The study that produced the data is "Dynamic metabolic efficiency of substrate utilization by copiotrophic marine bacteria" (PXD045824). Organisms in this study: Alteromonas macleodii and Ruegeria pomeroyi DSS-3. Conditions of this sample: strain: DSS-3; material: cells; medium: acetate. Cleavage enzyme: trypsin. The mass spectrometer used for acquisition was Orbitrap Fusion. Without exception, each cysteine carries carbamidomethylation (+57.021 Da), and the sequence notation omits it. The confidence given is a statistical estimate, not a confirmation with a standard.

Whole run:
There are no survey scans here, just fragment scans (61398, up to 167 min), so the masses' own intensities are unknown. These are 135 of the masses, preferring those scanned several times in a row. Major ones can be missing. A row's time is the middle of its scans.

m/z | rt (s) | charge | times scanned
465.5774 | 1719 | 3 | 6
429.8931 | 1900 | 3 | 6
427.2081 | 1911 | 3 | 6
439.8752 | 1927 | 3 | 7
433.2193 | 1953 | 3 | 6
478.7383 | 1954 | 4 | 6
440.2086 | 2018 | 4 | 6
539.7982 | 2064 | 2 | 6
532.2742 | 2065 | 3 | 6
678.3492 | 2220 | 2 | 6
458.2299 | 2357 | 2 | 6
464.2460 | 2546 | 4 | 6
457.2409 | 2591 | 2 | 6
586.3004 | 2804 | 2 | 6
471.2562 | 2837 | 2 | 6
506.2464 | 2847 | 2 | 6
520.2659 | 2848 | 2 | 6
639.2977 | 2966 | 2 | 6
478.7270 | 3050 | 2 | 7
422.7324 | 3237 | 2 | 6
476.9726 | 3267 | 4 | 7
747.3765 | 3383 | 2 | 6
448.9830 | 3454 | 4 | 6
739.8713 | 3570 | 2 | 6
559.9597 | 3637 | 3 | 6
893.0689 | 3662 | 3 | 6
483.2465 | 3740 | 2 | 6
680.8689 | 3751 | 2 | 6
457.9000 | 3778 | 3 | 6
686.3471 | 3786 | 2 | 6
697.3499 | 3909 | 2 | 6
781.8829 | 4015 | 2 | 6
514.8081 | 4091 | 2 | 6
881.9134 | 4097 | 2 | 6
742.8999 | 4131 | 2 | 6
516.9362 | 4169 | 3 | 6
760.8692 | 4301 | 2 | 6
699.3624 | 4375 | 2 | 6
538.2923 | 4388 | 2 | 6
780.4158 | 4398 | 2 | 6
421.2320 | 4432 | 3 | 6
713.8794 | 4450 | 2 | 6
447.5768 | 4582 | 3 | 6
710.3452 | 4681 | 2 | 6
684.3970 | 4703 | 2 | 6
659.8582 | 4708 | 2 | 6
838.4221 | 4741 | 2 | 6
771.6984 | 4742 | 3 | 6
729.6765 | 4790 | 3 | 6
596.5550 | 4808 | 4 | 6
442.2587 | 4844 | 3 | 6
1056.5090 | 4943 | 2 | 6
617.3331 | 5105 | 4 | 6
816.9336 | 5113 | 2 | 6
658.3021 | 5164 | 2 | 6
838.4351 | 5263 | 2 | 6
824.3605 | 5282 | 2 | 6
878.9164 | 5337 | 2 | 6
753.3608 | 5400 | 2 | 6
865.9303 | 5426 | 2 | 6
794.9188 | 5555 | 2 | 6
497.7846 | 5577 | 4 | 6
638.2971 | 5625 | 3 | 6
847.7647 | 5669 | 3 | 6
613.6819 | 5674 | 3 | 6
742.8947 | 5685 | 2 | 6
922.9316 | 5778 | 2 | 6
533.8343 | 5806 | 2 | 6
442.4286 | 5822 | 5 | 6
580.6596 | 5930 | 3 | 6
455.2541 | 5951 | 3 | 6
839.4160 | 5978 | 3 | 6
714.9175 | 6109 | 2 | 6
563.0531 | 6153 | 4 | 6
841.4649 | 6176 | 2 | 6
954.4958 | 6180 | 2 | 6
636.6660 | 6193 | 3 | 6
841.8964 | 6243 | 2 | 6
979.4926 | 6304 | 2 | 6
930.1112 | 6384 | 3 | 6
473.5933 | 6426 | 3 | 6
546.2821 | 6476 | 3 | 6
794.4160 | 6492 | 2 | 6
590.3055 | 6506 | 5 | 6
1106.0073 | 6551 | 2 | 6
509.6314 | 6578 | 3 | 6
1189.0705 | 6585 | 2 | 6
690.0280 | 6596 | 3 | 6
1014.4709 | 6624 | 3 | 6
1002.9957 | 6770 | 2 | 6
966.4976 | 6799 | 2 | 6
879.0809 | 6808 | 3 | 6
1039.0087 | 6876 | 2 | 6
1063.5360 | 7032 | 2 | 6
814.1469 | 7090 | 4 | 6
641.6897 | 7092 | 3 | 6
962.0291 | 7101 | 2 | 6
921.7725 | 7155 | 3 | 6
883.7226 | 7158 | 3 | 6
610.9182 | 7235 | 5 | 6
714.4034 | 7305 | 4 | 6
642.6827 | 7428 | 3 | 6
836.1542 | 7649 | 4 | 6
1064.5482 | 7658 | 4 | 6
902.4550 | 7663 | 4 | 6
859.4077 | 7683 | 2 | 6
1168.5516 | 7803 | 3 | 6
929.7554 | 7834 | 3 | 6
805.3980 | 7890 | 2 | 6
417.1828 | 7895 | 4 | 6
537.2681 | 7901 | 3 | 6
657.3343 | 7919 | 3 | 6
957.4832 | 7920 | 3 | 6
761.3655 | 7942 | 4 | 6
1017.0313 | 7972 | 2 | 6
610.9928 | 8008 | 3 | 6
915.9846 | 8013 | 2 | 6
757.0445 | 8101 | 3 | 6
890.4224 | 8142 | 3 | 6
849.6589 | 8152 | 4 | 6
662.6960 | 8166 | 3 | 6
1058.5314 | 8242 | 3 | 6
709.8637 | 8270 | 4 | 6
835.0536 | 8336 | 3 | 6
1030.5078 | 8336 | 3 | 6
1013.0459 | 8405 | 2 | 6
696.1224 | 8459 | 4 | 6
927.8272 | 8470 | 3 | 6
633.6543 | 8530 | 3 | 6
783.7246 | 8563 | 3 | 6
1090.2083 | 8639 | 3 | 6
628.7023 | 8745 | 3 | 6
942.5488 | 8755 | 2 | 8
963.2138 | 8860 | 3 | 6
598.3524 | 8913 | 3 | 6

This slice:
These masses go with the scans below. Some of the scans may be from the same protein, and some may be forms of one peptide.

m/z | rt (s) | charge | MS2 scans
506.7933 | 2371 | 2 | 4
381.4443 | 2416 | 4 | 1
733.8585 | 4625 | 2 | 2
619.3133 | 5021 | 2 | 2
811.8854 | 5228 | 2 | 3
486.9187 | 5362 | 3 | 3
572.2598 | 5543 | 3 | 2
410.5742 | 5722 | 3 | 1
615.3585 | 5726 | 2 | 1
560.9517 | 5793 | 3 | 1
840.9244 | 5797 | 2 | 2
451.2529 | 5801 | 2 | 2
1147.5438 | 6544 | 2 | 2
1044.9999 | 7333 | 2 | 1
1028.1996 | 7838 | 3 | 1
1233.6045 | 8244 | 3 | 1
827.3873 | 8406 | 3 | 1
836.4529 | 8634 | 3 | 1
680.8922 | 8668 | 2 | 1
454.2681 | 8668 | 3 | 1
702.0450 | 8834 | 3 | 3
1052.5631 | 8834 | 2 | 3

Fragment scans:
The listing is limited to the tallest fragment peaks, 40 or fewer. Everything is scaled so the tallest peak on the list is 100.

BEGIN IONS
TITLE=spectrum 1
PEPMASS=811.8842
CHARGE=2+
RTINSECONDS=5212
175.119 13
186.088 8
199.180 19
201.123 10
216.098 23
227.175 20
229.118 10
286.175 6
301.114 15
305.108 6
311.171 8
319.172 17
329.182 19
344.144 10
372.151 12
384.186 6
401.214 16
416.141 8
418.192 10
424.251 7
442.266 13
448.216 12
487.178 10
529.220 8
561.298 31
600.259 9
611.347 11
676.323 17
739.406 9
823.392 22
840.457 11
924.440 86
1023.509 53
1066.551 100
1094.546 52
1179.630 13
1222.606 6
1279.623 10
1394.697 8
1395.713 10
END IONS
Fragment assignments:
175.119  y1
319.172  y3
448.216  y4
561.298  y5
676.323  y6
823.392  y7
924.440  y8
1023.509  y9
1094.546  y10
1222.606  y11
1279.623  y12
229.118  b2
344.144  b3
529.220  b5
600.259  b6
201.123  a2
186.088  internal-GQ
301.114  internal-DGQ
372.151  internal-DGQA
416.141  internal-DDGQ
Best hit: LDDGQAVTFDIESGR
Probability: 99%
Protein: Cold shock protein CspA (cspA, Q5LMD9)
Probably mixed in: LLSQLPETGAPIPER, 2+, precursor 810.95. Ions: b2 227.175, y3 401.214, b4 442.266, y5 611.347, y7 739.406, y8 840.457, y10 1066.551, y11 1179.630

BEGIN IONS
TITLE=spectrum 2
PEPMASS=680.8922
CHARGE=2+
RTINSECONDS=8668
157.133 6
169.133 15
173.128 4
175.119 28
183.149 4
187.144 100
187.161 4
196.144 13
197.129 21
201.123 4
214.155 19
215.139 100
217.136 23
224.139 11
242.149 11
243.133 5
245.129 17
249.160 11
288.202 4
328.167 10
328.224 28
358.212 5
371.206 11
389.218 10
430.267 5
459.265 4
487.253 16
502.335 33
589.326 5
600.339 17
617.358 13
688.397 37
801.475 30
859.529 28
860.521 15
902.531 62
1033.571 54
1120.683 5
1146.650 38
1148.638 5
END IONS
Fragment assignments:
175.119  y1
288.202  y2
502.335  y4
617.358  y5
688.397  y6
801.475  y7
902.531  y8
1033.571  y9
1146.650  y10
215.139  b2
328.224  b3
459.265  b4
600.339  y5-17
197.129  b2-18
187.144  a2
217.136  internal-LM-28
245.129  internal-LM
Best hit: TLLMTIADTILR
Probability: 90%
Protein: Branched-chain amino acid ABC transporter, ATP-binding protein (SPO1938, Q5LS32)

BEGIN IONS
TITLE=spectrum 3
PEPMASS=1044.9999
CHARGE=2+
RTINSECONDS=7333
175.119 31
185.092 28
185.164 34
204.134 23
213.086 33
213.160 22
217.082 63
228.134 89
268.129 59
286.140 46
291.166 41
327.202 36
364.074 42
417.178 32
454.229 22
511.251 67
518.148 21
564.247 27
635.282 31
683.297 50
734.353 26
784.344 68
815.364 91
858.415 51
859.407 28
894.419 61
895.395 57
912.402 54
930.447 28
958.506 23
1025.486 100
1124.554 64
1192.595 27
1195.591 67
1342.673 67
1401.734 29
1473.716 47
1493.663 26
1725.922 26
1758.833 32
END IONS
Fragment assignments:
204.134  y2
291.166  y3
454.229  y4
511.251  y5
683.297  y7
784.344  y8
912.402  y9
1025.486  y10
1124.554  y11
1195.591  y12
1342.673  y13
1473.716  y14
1758.833  y17
217.082  b2
185.092  internal-PS
185.164  internal-VL-28
213.160  internal-VL
268.129  internal-PST-18
286.140  internal-PST
417.178  internal-PSTM
564.247  internal-PSTMF
635.282  internal-PSTMFA
Best hit: TDIPSTMFAVLQTGDGYSGK via the M+1 peak
Probability: 99%
Protein: Oxidoreductase, zinc-binding dehydrogenase family (SPO1852, Q5LSB6)

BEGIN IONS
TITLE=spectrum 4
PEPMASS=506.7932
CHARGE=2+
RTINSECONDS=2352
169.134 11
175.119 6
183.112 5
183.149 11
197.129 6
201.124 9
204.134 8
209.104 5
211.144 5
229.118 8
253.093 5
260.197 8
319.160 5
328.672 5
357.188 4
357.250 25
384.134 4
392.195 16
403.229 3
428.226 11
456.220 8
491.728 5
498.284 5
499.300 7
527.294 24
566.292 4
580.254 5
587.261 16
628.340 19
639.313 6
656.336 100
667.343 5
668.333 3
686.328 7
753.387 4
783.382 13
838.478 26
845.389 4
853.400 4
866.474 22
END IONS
Fragment assignments:
260.197  y2
357.250  y3
357.188  b3
428.226  b4
527.294  b5
656.336  b6
328.672  b6^2
753.387  b7
866.474  b8
639.313  b6-17
499.300  a5
628.340  a6
838.478  a8
498.284  prec-17^2
183.149  internal-PL-28
211.144  internal-PL
Best hit: RAEAVEPLK
Probability: 99%
Protein: Oxidoreductase, zinc-binding dehydrogenase family (SPO1852, Q5LSB6)
Probably mixed in: IDPVMHDGK, 2+, precursor 506.25. Ions: y2 204.134, b2 229.118, y3 319.160, y4 456.220, y5 587.261, y6 686.328, y7 783.382

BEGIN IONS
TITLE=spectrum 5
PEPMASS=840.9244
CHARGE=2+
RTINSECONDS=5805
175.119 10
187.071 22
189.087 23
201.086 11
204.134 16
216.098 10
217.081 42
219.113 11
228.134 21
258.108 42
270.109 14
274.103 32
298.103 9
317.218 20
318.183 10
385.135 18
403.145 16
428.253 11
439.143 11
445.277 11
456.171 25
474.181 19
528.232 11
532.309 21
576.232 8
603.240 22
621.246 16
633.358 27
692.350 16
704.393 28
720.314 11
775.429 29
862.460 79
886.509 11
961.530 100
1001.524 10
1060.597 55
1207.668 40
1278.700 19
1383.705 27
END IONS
Fragment assignments:
204.134  y2
317.218  y3
445.277  y4
532.309  y5
633.358  y6
704.393  y7
775.429  y8
862.460  y9
961.530  y10
1060.597  y11
1207.668  y12
1278.700  y13
217.081  b2
274.103  b3
403.145  b4
474.181  b5
621.246  b6
720.314  b7
428.253  y4-17
385.135  b4-18
456.171  b5-18
603.240  b6-18
189.087  a2
187.071  internal-EG
201.086  internal-EA
216.098  internal-SQ
219.113  internal-AF
258.108  internal-GEA
318.183  internal-AFV
Best hit: SEGEAFVVSAATSQLGK
Probability: 99%
Protein: Oxidoreductase, zinc-binding dehydrogenase family (SPO1852, Q5LSB6)

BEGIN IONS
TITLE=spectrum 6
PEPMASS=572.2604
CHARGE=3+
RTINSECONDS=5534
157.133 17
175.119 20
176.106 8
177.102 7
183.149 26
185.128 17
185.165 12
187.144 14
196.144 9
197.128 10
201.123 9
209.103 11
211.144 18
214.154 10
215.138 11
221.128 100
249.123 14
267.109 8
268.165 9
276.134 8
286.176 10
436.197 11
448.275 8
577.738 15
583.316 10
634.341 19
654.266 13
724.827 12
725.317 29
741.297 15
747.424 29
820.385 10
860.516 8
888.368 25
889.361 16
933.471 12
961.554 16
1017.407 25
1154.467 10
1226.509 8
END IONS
Fragment assignments:
175.119  y1
436.197  y3
654.266  y5
741.297  y6
888.368  y7
1017.407  y8
1154.467  y9
577.738  y9^2
249.123  b2
724.827  y12-18^2
725.317  y12-17^2
221.128  a2
157.133  internal-IA-28
185.128  internal-IA
209.103  internal-AH
267.109  internal-HE
276.134  internal-FQ
Best hit: TFQIAHEFSSMTCR
Probability: 99%
Protein: Branched-chain amino acid ABC transporter, ATP-binding protein (SPO1938, Q5LS32)

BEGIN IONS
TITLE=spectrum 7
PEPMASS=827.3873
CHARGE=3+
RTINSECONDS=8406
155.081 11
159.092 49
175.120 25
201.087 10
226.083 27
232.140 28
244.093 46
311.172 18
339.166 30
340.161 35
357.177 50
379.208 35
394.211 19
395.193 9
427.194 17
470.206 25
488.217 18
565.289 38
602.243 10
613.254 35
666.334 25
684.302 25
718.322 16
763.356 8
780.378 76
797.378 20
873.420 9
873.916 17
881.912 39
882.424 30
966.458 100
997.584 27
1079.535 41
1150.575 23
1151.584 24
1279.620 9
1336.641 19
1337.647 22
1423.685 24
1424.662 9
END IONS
Fragment assignments:
175.120  y1
232.140  y2
379.208  y3
565.289  y4
666.334  y5
780.378  y6
966.458  y7
1079.535  y8
1150.575  y9
1279.620  y10
1336.641  y11
1423.685  y12
881.912  y16^2
244.093  b2
357.177  b3
488.217  b4
718.322  b6
763.356  y6-17
226.083  b2-18
339.166  b3-18
470.206  b4-18
155.081  internal-PG
201.087  internal-EA
311.172  internal-VPGG
340.161  internal-PGGQ
427.194  internal-PGGQS
159.092  immonium W
1151.584  y9 13C
1337.647  y11 13C
Best hit: ENLMMVPGGQSGEALWNTWFGR
Probability: 99%
Protein: Branched-chain amino acid ABC transporter, ATP-binding protein (SPO1938, Q5LS32)

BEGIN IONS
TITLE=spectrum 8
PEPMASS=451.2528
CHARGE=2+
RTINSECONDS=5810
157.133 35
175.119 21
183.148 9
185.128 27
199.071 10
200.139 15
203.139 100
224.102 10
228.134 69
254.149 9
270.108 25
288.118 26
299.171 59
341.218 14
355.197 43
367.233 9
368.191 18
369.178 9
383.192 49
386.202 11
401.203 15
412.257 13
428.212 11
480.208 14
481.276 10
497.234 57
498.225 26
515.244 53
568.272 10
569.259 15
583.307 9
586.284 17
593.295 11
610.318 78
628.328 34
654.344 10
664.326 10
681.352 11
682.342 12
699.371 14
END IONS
Fragment assignments:
203.139  y2
288.118  b3
401.203  b4
515.244  b5
628.328  b6
699.371  b7
185.128  y2-18
199.071  b2-18
270.108  b3-18
383.192  b4-18
497.234  b5-18
610.318  b6-18
681.352  b7-18
682.342  b7-17
200.139  internal-IN-28
228.134  internal-IN
299.171  internal-AIN
341.218  internal-INL
386.202  internal-SAIN
412.257  internal-AINL
Best hit: ESAINLALA
Probability: 99%
Protein: Cold shock protein CspA (cspA, Q5LMD9)

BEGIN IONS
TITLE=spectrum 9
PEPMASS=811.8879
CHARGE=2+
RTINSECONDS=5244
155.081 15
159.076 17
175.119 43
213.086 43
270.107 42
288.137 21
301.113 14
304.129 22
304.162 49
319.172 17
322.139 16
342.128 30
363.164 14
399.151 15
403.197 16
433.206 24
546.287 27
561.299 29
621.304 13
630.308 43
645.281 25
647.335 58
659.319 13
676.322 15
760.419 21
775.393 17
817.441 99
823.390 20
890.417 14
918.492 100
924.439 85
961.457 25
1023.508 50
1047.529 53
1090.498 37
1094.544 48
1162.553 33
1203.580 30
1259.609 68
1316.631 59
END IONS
Same precursor as scan 1. Recurring here: that scan's y1, y3, y5, y6, y7, y8, y9 and y10.
Fragment assignments:
175.119  y1
319.172  y3
561.299  y5
676.322  y6
823.390  y7
924.439  y8
1023.508  y9
1094.544  y10
403.197  y7-18^2
301.113  internal-DGQ
Best hit: LDDGQAVTFDIESGR
Probability: 99%
Protein: Cold shock protein CspA (cspA, Q5LMD9)
Probably mixed in: ASFGPDETGLTLEER, 2+, precursor 811.39. Ions: b2 159.076, y2 304.162, b4 363.164, y3 433.206, y4 546.287, y5 647.335, y6 760.419, y7 817.441, y8 918.492, y9 1047.529, y10 1162.553, y11 1259.609, y12 1316.631

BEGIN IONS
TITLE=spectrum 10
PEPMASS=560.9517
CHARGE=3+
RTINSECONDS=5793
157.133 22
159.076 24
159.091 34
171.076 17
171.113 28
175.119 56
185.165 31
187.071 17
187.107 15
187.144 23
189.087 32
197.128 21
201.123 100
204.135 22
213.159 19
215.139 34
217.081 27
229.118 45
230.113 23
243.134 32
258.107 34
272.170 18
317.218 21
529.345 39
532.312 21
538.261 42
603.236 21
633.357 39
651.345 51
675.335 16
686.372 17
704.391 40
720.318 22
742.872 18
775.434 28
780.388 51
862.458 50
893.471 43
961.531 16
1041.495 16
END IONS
Same neutral mass as scan 5, at another charge and at about the same time. Shared peaks include scan 5's y2, y3, y5, y6, y7, y8, y9 and y10.
Fragment assignments:
204.135  y2
317.218  y3
532.312  y5
633.357  y6
704.391  y7
775.434  y8
862.458  y9
961.531  y10
217.081  b2
720.318  b7
187.107  y2-17
686.372  y7-18
603.236  b6-18
189.087  a2
230.113  internal-SAA
258.107  internal-GEA
Best hit: SEGEAFVVSAATSQLGK
Probability: 99%
Protein: Oxidoreductase, zinc-binding dehydrogenase family (SPO1852, Q5LSB6)

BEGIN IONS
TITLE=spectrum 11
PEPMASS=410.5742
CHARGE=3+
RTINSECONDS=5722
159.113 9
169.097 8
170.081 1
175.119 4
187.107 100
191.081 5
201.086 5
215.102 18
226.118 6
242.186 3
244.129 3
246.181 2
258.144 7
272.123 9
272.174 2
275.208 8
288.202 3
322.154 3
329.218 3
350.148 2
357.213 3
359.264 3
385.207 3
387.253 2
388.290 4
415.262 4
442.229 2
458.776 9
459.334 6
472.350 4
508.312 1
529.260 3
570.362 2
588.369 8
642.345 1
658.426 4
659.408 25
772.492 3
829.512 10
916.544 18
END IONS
Fragment assignments:
275.208  y2
388.290  y3
588.369  y5
659.408  y6
772.492  y7
829.512  y8
415.262  y8^2
916.544  y9
458.776  y9^2
508.312  y10^2
215.102  b2
642.345  b7
570.362  y5-18
187.107  a2
201.086  internal-AE
226.118  internal-VSG-18
242.186  internal-LK
244.129  internal-VSG
258.144  internal-SGL
272.123  internal-AEA
357.213  internal-VSGL
385.207  internal-LAEA
Best hit: DVVSGLAEALKK
Probability: 99%
Protein: Oxidoreductase, zinc-binding dehydrogenase family (SPO1852, Q5LSB6)

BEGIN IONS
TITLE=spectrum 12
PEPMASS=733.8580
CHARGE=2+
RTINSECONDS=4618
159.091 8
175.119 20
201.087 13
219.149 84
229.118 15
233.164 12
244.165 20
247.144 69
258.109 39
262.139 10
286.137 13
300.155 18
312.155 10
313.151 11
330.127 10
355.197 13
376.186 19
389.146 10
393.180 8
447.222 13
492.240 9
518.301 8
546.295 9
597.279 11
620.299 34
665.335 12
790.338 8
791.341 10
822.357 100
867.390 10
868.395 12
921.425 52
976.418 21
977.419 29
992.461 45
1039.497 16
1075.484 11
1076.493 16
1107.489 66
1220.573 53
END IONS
Fragment assignments:
175.119  y1
492.240  y4
620.299  y5
822.357  y7
921.425  y8
992.461  y9
1107.489  y10
1220.573  y11
247.144  b2
546.295  b5
219.149  a2
229.118  internal-LD
286.137  internal-DAV
300.155  internal-LDA
376.186  internal-FLD
447.222  internal-FLDA
Best hit: VFLDAVSDQTSER
Probability: 99%
Protein: Oxidoreductase, zinc-binding dehydrogenase family (SPO1852, Q5LSB6)
Probably mixed in: GAEMVWCQEEPK, 2+, precursor 732.32. Ions: y2 244.165, b3 258.109, b4 389.146, y6 790.338, y7 976.418, y8 1075.484

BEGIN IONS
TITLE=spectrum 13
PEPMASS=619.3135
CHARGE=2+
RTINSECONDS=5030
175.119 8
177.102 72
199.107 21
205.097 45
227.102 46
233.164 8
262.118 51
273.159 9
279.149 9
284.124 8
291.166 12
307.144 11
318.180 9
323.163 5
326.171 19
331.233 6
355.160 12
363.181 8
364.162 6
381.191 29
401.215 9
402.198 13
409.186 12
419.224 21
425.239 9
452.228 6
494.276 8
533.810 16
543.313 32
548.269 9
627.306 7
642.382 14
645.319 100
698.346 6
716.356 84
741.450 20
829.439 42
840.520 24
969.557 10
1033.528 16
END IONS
Fragment assignments:
291.166  y3
419.224  y4
548.269  y5
645.319  y6
323.163  y6^2
716.356  y7
829.439  y8
1033.528  y10
205.097  b2
262.118  b3
409.186  b4
273.159  y3-18
401.215  y4-18
402.198  y4-17
627.306  y6-18
698.346  y7-18
177.102  a2
381.191  a4
199.107  internal-PE-28
227.102  internal-PE
318.180  internal-GFI
355.160  internal-PEQ
Best hit: GFGFIAPEQGSK
Probability: 99%
Protein: Cold shock protein CspA (cspA, Q5LMD9)
Probably mixed in: TAPEVVVPDALK, 2+, precursor 619.85. Ions: y3 331.233, y5 543.313, y6 642.382, y7 741.450, y8 840.520, y9 969.557

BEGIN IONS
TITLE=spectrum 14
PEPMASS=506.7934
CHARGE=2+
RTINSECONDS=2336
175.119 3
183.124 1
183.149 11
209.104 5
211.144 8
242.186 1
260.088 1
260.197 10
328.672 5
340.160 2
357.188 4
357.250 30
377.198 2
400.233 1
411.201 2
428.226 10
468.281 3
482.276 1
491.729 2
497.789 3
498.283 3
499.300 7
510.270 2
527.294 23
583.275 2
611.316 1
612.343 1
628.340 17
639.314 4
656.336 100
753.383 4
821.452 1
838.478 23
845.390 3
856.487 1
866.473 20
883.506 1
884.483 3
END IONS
The same precursor as scan 4 and at about the same time. Shared peaks include that scan's b4, b5, b6, b6^2, b7, b8, y2 and y3.
Fragment assignments:
260.197  y2
357.250  y3
357.188  b3
428.226  b4
527.294  b5
656.336  b6
328.672  b6^2
753.383  b7
377.198  b7^2
866.473  b8
242.186  y2-18
468.281  y4-18
340.160  b3-17
411.201  b4-17
510.270  b5-17
639.314  b6-17
400.233  a4
499.300  a5
628.340  a6
838.478  a8
497.789  prec-18^2
498.283  prec-17^2
183.149  internal-PL-28
211.144  internal-PL
Best hit: RAEAVEPLK
Probability: 99%
Protein: Oxidoreductase, zinc-binding dehydrogenase family (SPO1852, Q5LSB6)

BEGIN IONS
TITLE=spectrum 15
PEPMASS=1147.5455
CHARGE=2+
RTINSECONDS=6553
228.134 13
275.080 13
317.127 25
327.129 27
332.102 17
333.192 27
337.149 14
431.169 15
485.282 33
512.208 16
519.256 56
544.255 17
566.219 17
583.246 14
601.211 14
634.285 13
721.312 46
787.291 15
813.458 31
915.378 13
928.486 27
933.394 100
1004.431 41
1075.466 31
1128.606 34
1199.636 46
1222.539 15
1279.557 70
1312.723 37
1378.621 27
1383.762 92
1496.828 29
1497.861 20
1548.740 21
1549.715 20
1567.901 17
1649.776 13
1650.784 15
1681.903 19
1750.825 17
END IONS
Fragment assignments: nothing assigned
Best hit: unknown
Seems to contain ions of: SEPNDANAIALATVDASGLPNVR, 2+, precursor 1148.08. Ions: y4 485.282, y8 813.458, y9 928.486, y11 1128.606, y12 1199.636, y13 1312.723, y14 1383.762

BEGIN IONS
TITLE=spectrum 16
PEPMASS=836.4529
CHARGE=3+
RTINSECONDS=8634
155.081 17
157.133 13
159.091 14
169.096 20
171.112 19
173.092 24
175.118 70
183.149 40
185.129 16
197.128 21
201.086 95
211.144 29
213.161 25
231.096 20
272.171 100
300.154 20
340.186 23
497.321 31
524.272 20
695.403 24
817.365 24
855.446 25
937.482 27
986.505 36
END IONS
Fragment assignments: nothing assigned
Best hit: unassigned

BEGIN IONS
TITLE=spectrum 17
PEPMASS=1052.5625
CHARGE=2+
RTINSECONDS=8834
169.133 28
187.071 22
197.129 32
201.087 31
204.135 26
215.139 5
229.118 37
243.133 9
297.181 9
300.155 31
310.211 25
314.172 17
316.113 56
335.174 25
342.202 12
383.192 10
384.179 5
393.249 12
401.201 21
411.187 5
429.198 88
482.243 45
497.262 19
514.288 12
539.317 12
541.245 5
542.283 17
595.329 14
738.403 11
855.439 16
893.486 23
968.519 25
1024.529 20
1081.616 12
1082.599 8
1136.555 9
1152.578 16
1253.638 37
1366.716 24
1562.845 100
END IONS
Fragment assignments:
204.135  y2
335.174  y3
482.243  y4
595.329  y5
893.486  y8
1024.529  y9
1152.578  y10
1253.638  y11
1366.716  y12
1562.845  y14
229.118  b2
300.155  b3
429.198  b4
542.283  b5
738.403  b7
411.187  b4-18
401.201  a4
514.288  a5
169.133  internal-PV-28
187.071  internal-DA
197.129  internal-PV
201.087  internal-AE
215.139  internal-LT
243.133  internal-EL
310.211  internal-LPV
314.172  internal-AEL
316.113  internal-DAE
539.317  internal-PVLTQ
Best hit: LDAELPVLTQMGQLIFMGK
Probability: 99%
Protein: Oxidoreductase, zinc-binding dehydrogenase family (SPO1852, Q5LSB6)

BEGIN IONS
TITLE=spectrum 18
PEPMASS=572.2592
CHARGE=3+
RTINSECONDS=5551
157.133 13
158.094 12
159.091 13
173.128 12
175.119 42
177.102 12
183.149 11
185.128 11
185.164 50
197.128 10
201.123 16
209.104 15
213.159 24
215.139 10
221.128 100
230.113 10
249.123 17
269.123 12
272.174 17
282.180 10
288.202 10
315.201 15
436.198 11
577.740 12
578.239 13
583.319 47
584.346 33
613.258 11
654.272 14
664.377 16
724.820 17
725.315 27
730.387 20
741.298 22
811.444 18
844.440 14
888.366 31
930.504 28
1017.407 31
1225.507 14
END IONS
The same precursor as scan 6 and at about the same time. Shared peaks include that scan's b2, y1, y3, y5, y6, y7, y8 and y9^2.
Fragment assignments:
175.119  y1
436.198  y3
654.272  y5
741.298  y6
888.366  y7
1017.407  y8
577.740  y9^2
1225.507  y10
613.258  y10^2
249.123  b2
158.094  y1-17
724.820  y12-18^2
725.315  y12-17^2
221.128  a2
157.133  internal-IA-28
185.128  internal-IA
209.104  internal-AH
578.239  y9^2 13C
Best hit: TFQIAHEFSSMTCR
Probability: 99%
Protein: Branched-chain amino acid ABC transporter, ATP-binding protein (SPO1938, Q5LS32)

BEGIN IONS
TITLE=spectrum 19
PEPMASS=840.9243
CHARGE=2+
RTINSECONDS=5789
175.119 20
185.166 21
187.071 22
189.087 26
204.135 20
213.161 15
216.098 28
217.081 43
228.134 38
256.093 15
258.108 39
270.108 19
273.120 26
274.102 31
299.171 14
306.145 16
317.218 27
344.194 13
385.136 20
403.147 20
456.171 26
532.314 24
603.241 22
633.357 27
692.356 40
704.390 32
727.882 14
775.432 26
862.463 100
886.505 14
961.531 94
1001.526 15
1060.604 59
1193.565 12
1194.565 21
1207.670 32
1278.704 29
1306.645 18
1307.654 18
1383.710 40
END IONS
Same precursor as scan 5 and at about the same time. Recurring here: that scan's y6, y7, y8, y9, y10, y11, y12 and y13.
Fragment assignments:
204.135  y2
317.218  y3
532.314  y5
633.357  y6
704.390  y7
775.432  y8
862.463  y9
961.531  y10
1060.604  y11
1207.670  y12
1278.704  y13
217.081  b2
274.102  b3
403.147  b4
256.093  b3-18
385.136  b4-18
456.171  b5-18
603.241  b6-18
189.087  a2
187.071  internal-EG
216.098  internal-SQ
258.108  internal-GEA
299.171  internal-QLG
Best hit: SEGEAFVVSAATSQLGK
Probability: 99%
Protein: Oxidoreductase, zinc-binding dehydrogenase family (SPO1852, Q5LSB6)

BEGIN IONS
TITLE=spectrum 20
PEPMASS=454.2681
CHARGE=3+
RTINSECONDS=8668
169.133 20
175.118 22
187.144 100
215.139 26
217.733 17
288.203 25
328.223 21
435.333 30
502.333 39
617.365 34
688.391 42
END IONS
The same neutral mass as scan 2, at another charge and at about the same time. The peaks in common include that scan's b2, b3, y1, y2, y4, y5 and y6.
Fragment assignments:
175.118  y1
288.203  y2
502.333  y4
617.365  y5
688.391  y6
215.139  b2
328.223  b3
187.144  a2
Best hit: TLLMTIADTILR
Probability: 99%
Protein: Branched-chain amino acid ABC transporter, ATP-binding protein (SPO1938, Q5LS32)

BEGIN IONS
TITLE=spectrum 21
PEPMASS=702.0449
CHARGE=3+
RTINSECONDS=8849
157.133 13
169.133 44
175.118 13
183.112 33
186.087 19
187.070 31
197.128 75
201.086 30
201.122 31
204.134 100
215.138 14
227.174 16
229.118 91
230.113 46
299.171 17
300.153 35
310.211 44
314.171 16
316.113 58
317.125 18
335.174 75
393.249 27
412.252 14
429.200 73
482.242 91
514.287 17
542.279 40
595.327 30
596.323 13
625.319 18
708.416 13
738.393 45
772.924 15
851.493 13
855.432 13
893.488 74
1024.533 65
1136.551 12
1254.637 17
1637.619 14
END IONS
The same neutral mass as scan 17, in a different charge state and at about the same time. Recurring here: scan 17's b5, b7, y2, y3, y4, y5, y8 and y9.
Fragment assignments:
204.134  y2
335.174  y3
482.242  y4
595.327  y5
708.416  y6
893.488  y8
1024.533  y9
229.118  b2
300.153  b3
429.200  b4
542.279  b5
738.393  b7
851.493  b8
772.924  y14-18^2
201.122  a2
514.287  a5
169.133  internal-PV-28
186.087  internal-GQ
187.070  internal-DA
197.128  internal-PV
201.086  internal-AE
215.138  internal-LT
227.174  internal-LI
230.113  internal-TQ
299.171  internal-GQL
310.211  internal-LPV
314.171  internal-AEL
316.113  internal-DAE
317.125  internal-QMG
412.252  internal-GQLI
Best hit: LDAELPVLTQMGQLIFMGK
Probability: 99%
Protein: Oxidoreductase, zinc-binding dehydrogenase family (SPO1852, Q5LSB6)

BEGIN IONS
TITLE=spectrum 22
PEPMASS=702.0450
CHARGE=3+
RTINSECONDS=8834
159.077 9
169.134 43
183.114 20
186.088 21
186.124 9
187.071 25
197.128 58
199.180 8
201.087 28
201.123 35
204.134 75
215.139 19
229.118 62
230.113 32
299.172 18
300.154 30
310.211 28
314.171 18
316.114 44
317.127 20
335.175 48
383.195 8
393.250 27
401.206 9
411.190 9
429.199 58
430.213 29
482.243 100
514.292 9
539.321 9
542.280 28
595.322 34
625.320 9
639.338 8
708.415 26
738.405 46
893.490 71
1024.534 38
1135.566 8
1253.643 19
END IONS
Same precursor as scan 21 and at about the same time. The peaks in common include scan 21's b7, y2, y3, y4, y5, y6, y8 and y9.
Fragment assignments:
204.134  y2
335.175  y3
482.243  y4
595.322  y5
708.415  y6
893.490  y8
1024.534  y9
1253.643  y11
229.118  b2
300.154  b3
429.199  b4
542.280  b5
639.338  b6
738.405  b7
186.124  y2-18
1135.566  y10-17
411.190  b4-18
201.123  a2
401.206  a4
159.077  internal-DA-28
169.134  internal-PV-28
186.088  internal-GQ
187.071  internal-DA
197.128  internal-PV
201.087  internal-AE
215.139  internal-LT
230.113  internal-TQ
299.172  internal-GQL
310.211  internal-LPV
314.171  internal-AEL
316.114  internal-DAE
317.127  internal-QMG
430.213  internal-MGQL
539.321  internal-PVLTQ
Best hit: LDAELPVLTQMGQLIFMGK
Probability: 99%
Protein: Oxidoreductase, zinc-binding dehydrogenase family (SPO1852, Q5LSB6)

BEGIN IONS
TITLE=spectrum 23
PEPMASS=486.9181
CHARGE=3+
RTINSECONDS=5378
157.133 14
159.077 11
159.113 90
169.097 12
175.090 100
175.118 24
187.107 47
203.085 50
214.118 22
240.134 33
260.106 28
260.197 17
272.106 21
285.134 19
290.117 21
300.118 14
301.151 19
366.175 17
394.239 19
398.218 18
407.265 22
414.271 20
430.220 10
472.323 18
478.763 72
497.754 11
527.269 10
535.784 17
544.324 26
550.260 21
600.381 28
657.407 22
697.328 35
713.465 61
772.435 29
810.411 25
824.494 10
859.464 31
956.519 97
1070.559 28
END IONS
Fragment assignments:
260.197  y2
407.265  y3
544.324  y4
657.407  y5
772.435  y6
859.464  y7
956.519  y8
478.763  y8^2
1070.559  y9
535.784  y9^2
203.085  b2
290.117  b3
527.269  y9-17^2
272.106  b3-18
175.090  a2
159.077  internal-AS
159.113  internal-SV-28
169.097  internal-SV-18
187.107  internal-SV
214.118  internal-VN
285.134  internal-HF
300.118  internal-PSD
301.151  internal-SVN
366.175  internal-DLH
398.218  internal-LHF
550.260  internal-PSDLH
697.328  internal-PSDLHF
Best hit: MASVNPSDLHFIK
Probability: 99%
Protein: Oxidoreductase, zinc-binding dehydrogenase family (SPO1852, Q5LSB6)

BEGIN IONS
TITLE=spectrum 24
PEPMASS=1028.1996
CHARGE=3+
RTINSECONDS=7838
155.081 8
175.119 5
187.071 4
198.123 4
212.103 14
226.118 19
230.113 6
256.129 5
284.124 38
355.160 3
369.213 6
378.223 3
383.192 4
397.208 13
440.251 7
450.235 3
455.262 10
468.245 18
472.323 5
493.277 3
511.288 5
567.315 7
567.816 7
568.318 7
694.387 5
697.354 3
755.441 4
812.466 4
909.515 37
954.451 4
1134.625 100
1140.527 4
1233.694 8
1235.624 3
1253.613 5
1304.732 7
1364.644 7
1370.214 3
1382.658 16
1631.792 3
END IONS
Fragment assignments:
175.119  y1
472.323  y4
755.441  y7
378.223  y7^2
812.466  y8
909.515  y9
455.262  y9^2
1134.625  y11
567.816  y11^2
1233.694  y12
1304.732  y13
230.113  b3
511.288  b6
697.354  b8
954.451  b11
1140.527  b12
1253.613  b13
1382.658  b14
1370.214  y27-17^2
155.081  b2-18
212.103  b3-18
493.277  b6-18
1364.644  b14-18
187.071  internal-AD
198.123  internal-PQ-28
226.118  internal-PQ
256.129  internal-TGP
284.124  internal-EPG
355.160  internal-PGEA
397.208  internal-LEPG
468.245  internal-PAIAD
567.315  internal-PGEIAV
568.318  y11^2 13C
Best hit: ATGPAIADAADWLEPGEIAVPQPGPGEALIR
Probability: 98%
Protein: Oxidoreductase, zinc-binding dehydrogenase family (SPO1852, Q5LSB6)

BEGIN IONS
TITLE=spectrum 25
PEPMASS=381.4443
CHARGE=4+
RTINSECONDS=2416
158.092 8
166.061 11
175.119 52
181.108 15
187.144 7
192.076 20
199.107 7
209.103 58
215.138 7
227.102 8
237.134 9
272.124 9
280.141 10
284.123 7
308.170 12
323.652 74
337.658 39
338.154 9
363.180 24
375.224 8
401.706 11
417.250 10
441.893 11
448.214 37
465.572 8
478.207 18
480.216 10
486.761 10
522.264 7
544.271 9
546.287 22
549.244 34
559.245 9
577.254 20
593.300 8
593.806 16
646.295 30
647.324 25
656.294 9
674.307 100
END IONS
Fragment assignments:
175.119  y1
448.214  y4
577.254  y5
674.307  y6
337.658  y6^2
401.706  y7^2
486.761  y9^2
544.271  y10^2
363.180  y10^3
593.806  y11^2
441.893  y12^3
465.572  y13^3
158.092  y1-17
559.245  y5-18
656.294  y6-18
181.108  internal-AH-28
199.107  internal-PE-28
209.103  internal-AH
227.102  internal-PE
237.134  internal-HV
272.124  internal-VDG
280.141  internal-AAH
284.123  internal-PEG
308.170  internal-AHV
Best hit: GAAHVDGLKPEGTDR
Probability: 99%
Protein: Phytanoyl-CoA dioxygenase (SPO2353, Q5LQX9)

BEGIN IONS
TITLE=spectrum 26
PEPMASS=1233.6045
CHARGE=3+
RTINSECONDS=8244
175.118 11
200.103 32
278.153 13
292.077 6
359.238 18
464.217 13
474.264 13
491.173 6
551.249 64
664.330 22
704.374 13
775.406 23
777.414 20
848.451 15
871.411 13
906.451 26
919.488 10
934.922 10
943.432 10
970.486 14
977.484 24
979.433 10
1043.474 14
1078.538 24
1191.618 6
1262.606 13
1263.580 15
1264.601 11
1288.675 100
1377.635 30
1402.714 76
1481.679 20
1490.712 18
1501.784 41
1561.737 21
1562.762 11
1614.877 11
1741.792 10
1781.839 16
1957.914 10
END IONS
Fragment assignments:
175.118  y1
359.238  y3
474.264  y4
704.374  y6
775.406  y7
906.451  y8
977.484  y9
1078.538  y10
1191.618  y11
1288.675  y12
1402.714  y13
1501.784  y14
1614.877  y15
200.103  b2
491.173  b4
970.486  b8
1741.792  b15
943.432  b17^2
292.077  internal-MC
Best hit: AQMCIPLRPDISDEDGSAQIVNPLTAMAMVDIAR
Probability: 99%
Protein: Oxidoreductase, zinc-binding dehydrogenase family (SPO1852, Q5LSB6)
Probably mixed in: AGENLETGVFNMGLAEEGVGYALDDNNAALISGEMK, 3+, precursor 1233.91. Ions: y2 278.153, y4 464.217, y5 551.249, y6 664.330, y7 777.414, y8 848.451, b9 871.411, y9 919.488, y12 1262.606, y13 1377.635, y14 1490.712, y17 1781.839

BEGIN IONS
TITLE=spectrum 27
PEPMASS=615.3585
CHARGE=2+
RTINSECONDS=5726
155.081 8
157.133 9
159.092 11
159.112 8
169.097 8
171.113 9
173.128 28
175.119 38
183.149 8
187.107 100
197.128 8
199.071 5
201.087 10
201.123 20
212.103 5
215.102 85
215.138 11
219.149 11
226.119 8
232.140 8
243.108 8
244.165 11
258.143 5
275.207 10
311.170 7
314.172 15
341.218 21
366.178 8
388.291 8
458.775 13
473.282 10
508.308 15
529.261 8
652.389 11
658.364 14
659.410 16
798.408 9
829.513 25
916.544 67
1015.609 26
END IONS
Same neutral mass as scan 11, at another charge and at about the same time. Shared peaks include scan 11's b2, y2, y3, y6, y8, y9, y9^2 and y10^2.
Fragment assignments:
275.207  y2
388.291  y3
659.410  y6
829.513  y8
916.544  y9
458.775  y9^2
1015.609  y10
508.308  y10^2
215.102  b2
314.172  b3
187.107  a2
171.113  internal-GL
201.087  internal-AE
258.143  internal-SGL
Best hit: DVVSGLAEALKK
Probability: 99%
Protein: Oxidoreductase, zinc-binding dehydrogenase family (SPO1852, Q5LSB6)

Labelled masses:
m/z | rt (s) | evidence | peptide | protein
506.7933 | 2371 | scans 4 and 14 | RAEAVEPLK | Oxidoreductase, zinc-binding dehydrogenase family (Q5LSB6)
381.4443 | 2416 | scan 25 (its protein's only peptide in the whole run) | GAAHVDGLKPEGTDR | Phytanoyl-CoA dioxygenase (Q5LQX9) (rests on one peptide)
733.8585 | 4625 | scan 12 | VFLDAVSDQTSER | Oxidoreductase, zinc-binding dehydrogenase family (Q5LSB6)
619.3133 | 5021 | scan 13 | GFGFIAPEQGSK | cspA
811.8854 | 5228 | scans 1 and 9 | LDDGQAVTFDIESGR | cspA
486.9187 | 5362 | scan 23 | MASVNPSDLHFIK | Oxidoreductase, zinc-binding dehydrogenase family (Q5LSB6)
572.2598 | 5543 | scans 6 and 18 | TFQIAHEFSSMTCR | Branched-chain amino acid ABC transporter, ATP-binding protein (Q5LS32)
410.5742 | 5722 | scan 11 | DVVSGLAEALKK | Oxidoreductase, zinc-binding dehydrogenase family (Q5LSB6)
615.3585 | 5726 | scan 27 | DVVSGLAEALKK | Oxidoreductase, zinc-binding dehydrogenase family (Q5LSB6)
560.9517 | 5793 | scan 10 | SEGEAFVVSAATSQLGK | Oxidoreductase, zinc-binding dehydrogenase family (Q5LSB6)
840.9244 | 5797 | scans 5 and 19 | SEGEAFVVSAATSQLGK | Oxidoreductase, zinc-binding dehydrogenase family (Q5LSB6)
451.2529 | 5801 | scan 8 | ESAINLALA | cspA
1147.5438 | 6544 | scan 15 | no label | -
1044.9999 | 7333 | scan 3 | TDIPSTMFAVLQTGDGYSGK via the M+1 peak | Oxidoreductase, zinc-binding dehydrogenase family (Q5LSB6)
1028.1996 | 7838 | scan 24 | ATGPAIADAADWLEPGEIAVPQPGPGEALIR | Oxidoreductase, zinc-binding dehydrogenase family (Q5LSB6)
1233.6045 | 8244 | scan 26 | AQMCIPLRPDISDEDGSAQIVNPLTAMAMVDIAR | Oxidoreductase, zinc-binding dehydrogenase family (Q5LSB6)
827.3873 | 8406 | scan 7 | ENLMMVPGGQSGEALWNTWFGR | Branched-chain amino acid ABC transporter, ATP-binding protein (Q5LS32)
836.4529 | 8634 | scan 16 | no label | -
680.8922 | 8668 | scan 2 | TLLMTIADTILR | Branched-chain amino acid ABC transporter, ATP-binding protein (Q5LS32)
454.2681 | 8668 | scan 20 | TLLMTIADTILR | Branched-chain amino acid ABC transporter, ATP-binding protein (Q5LS32)
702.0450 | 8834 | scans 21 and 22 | LDAELPVLTQMGQLIFMGK | Oxidoreductase, zinc-binding dehydrogenase family (Q5LSB6)
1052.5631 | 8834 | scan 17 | LDAELPVLTQMGQLIFMGK | Oxidoreductase, zinc-binding dehydrogenase family (Q5LSB6)

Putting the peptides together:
- Scans 1, 8, 9 and 13: 3 peptides of Cold shock protein CspA (cspA, Q5LMD9). These scans cover residues 14-25, 42-56 and 60-68 of its 68 residues.
- Scans 2, 6, 7, 18 and 20: 3 peptides of Branched-chain amino acid ABC transporter, ATP-binding protein (SPO1938, Q5LS32). These scans cover residues 115-150 and 217-228 of its 296 residues.
- Scans 3, 4, 5, 10, 11, 12, 14, 17, 19, 21, 22, 23, 24, 26 and 27: 9 peptides of Oxidoreductase, zinc-binding dehydrogenase family (SPO1852, Q5LSB6). These scans cover residues 2-52, 55-67, 121-171, 190-198, 228-240, 257-275 and 322-333 of its 342 residues.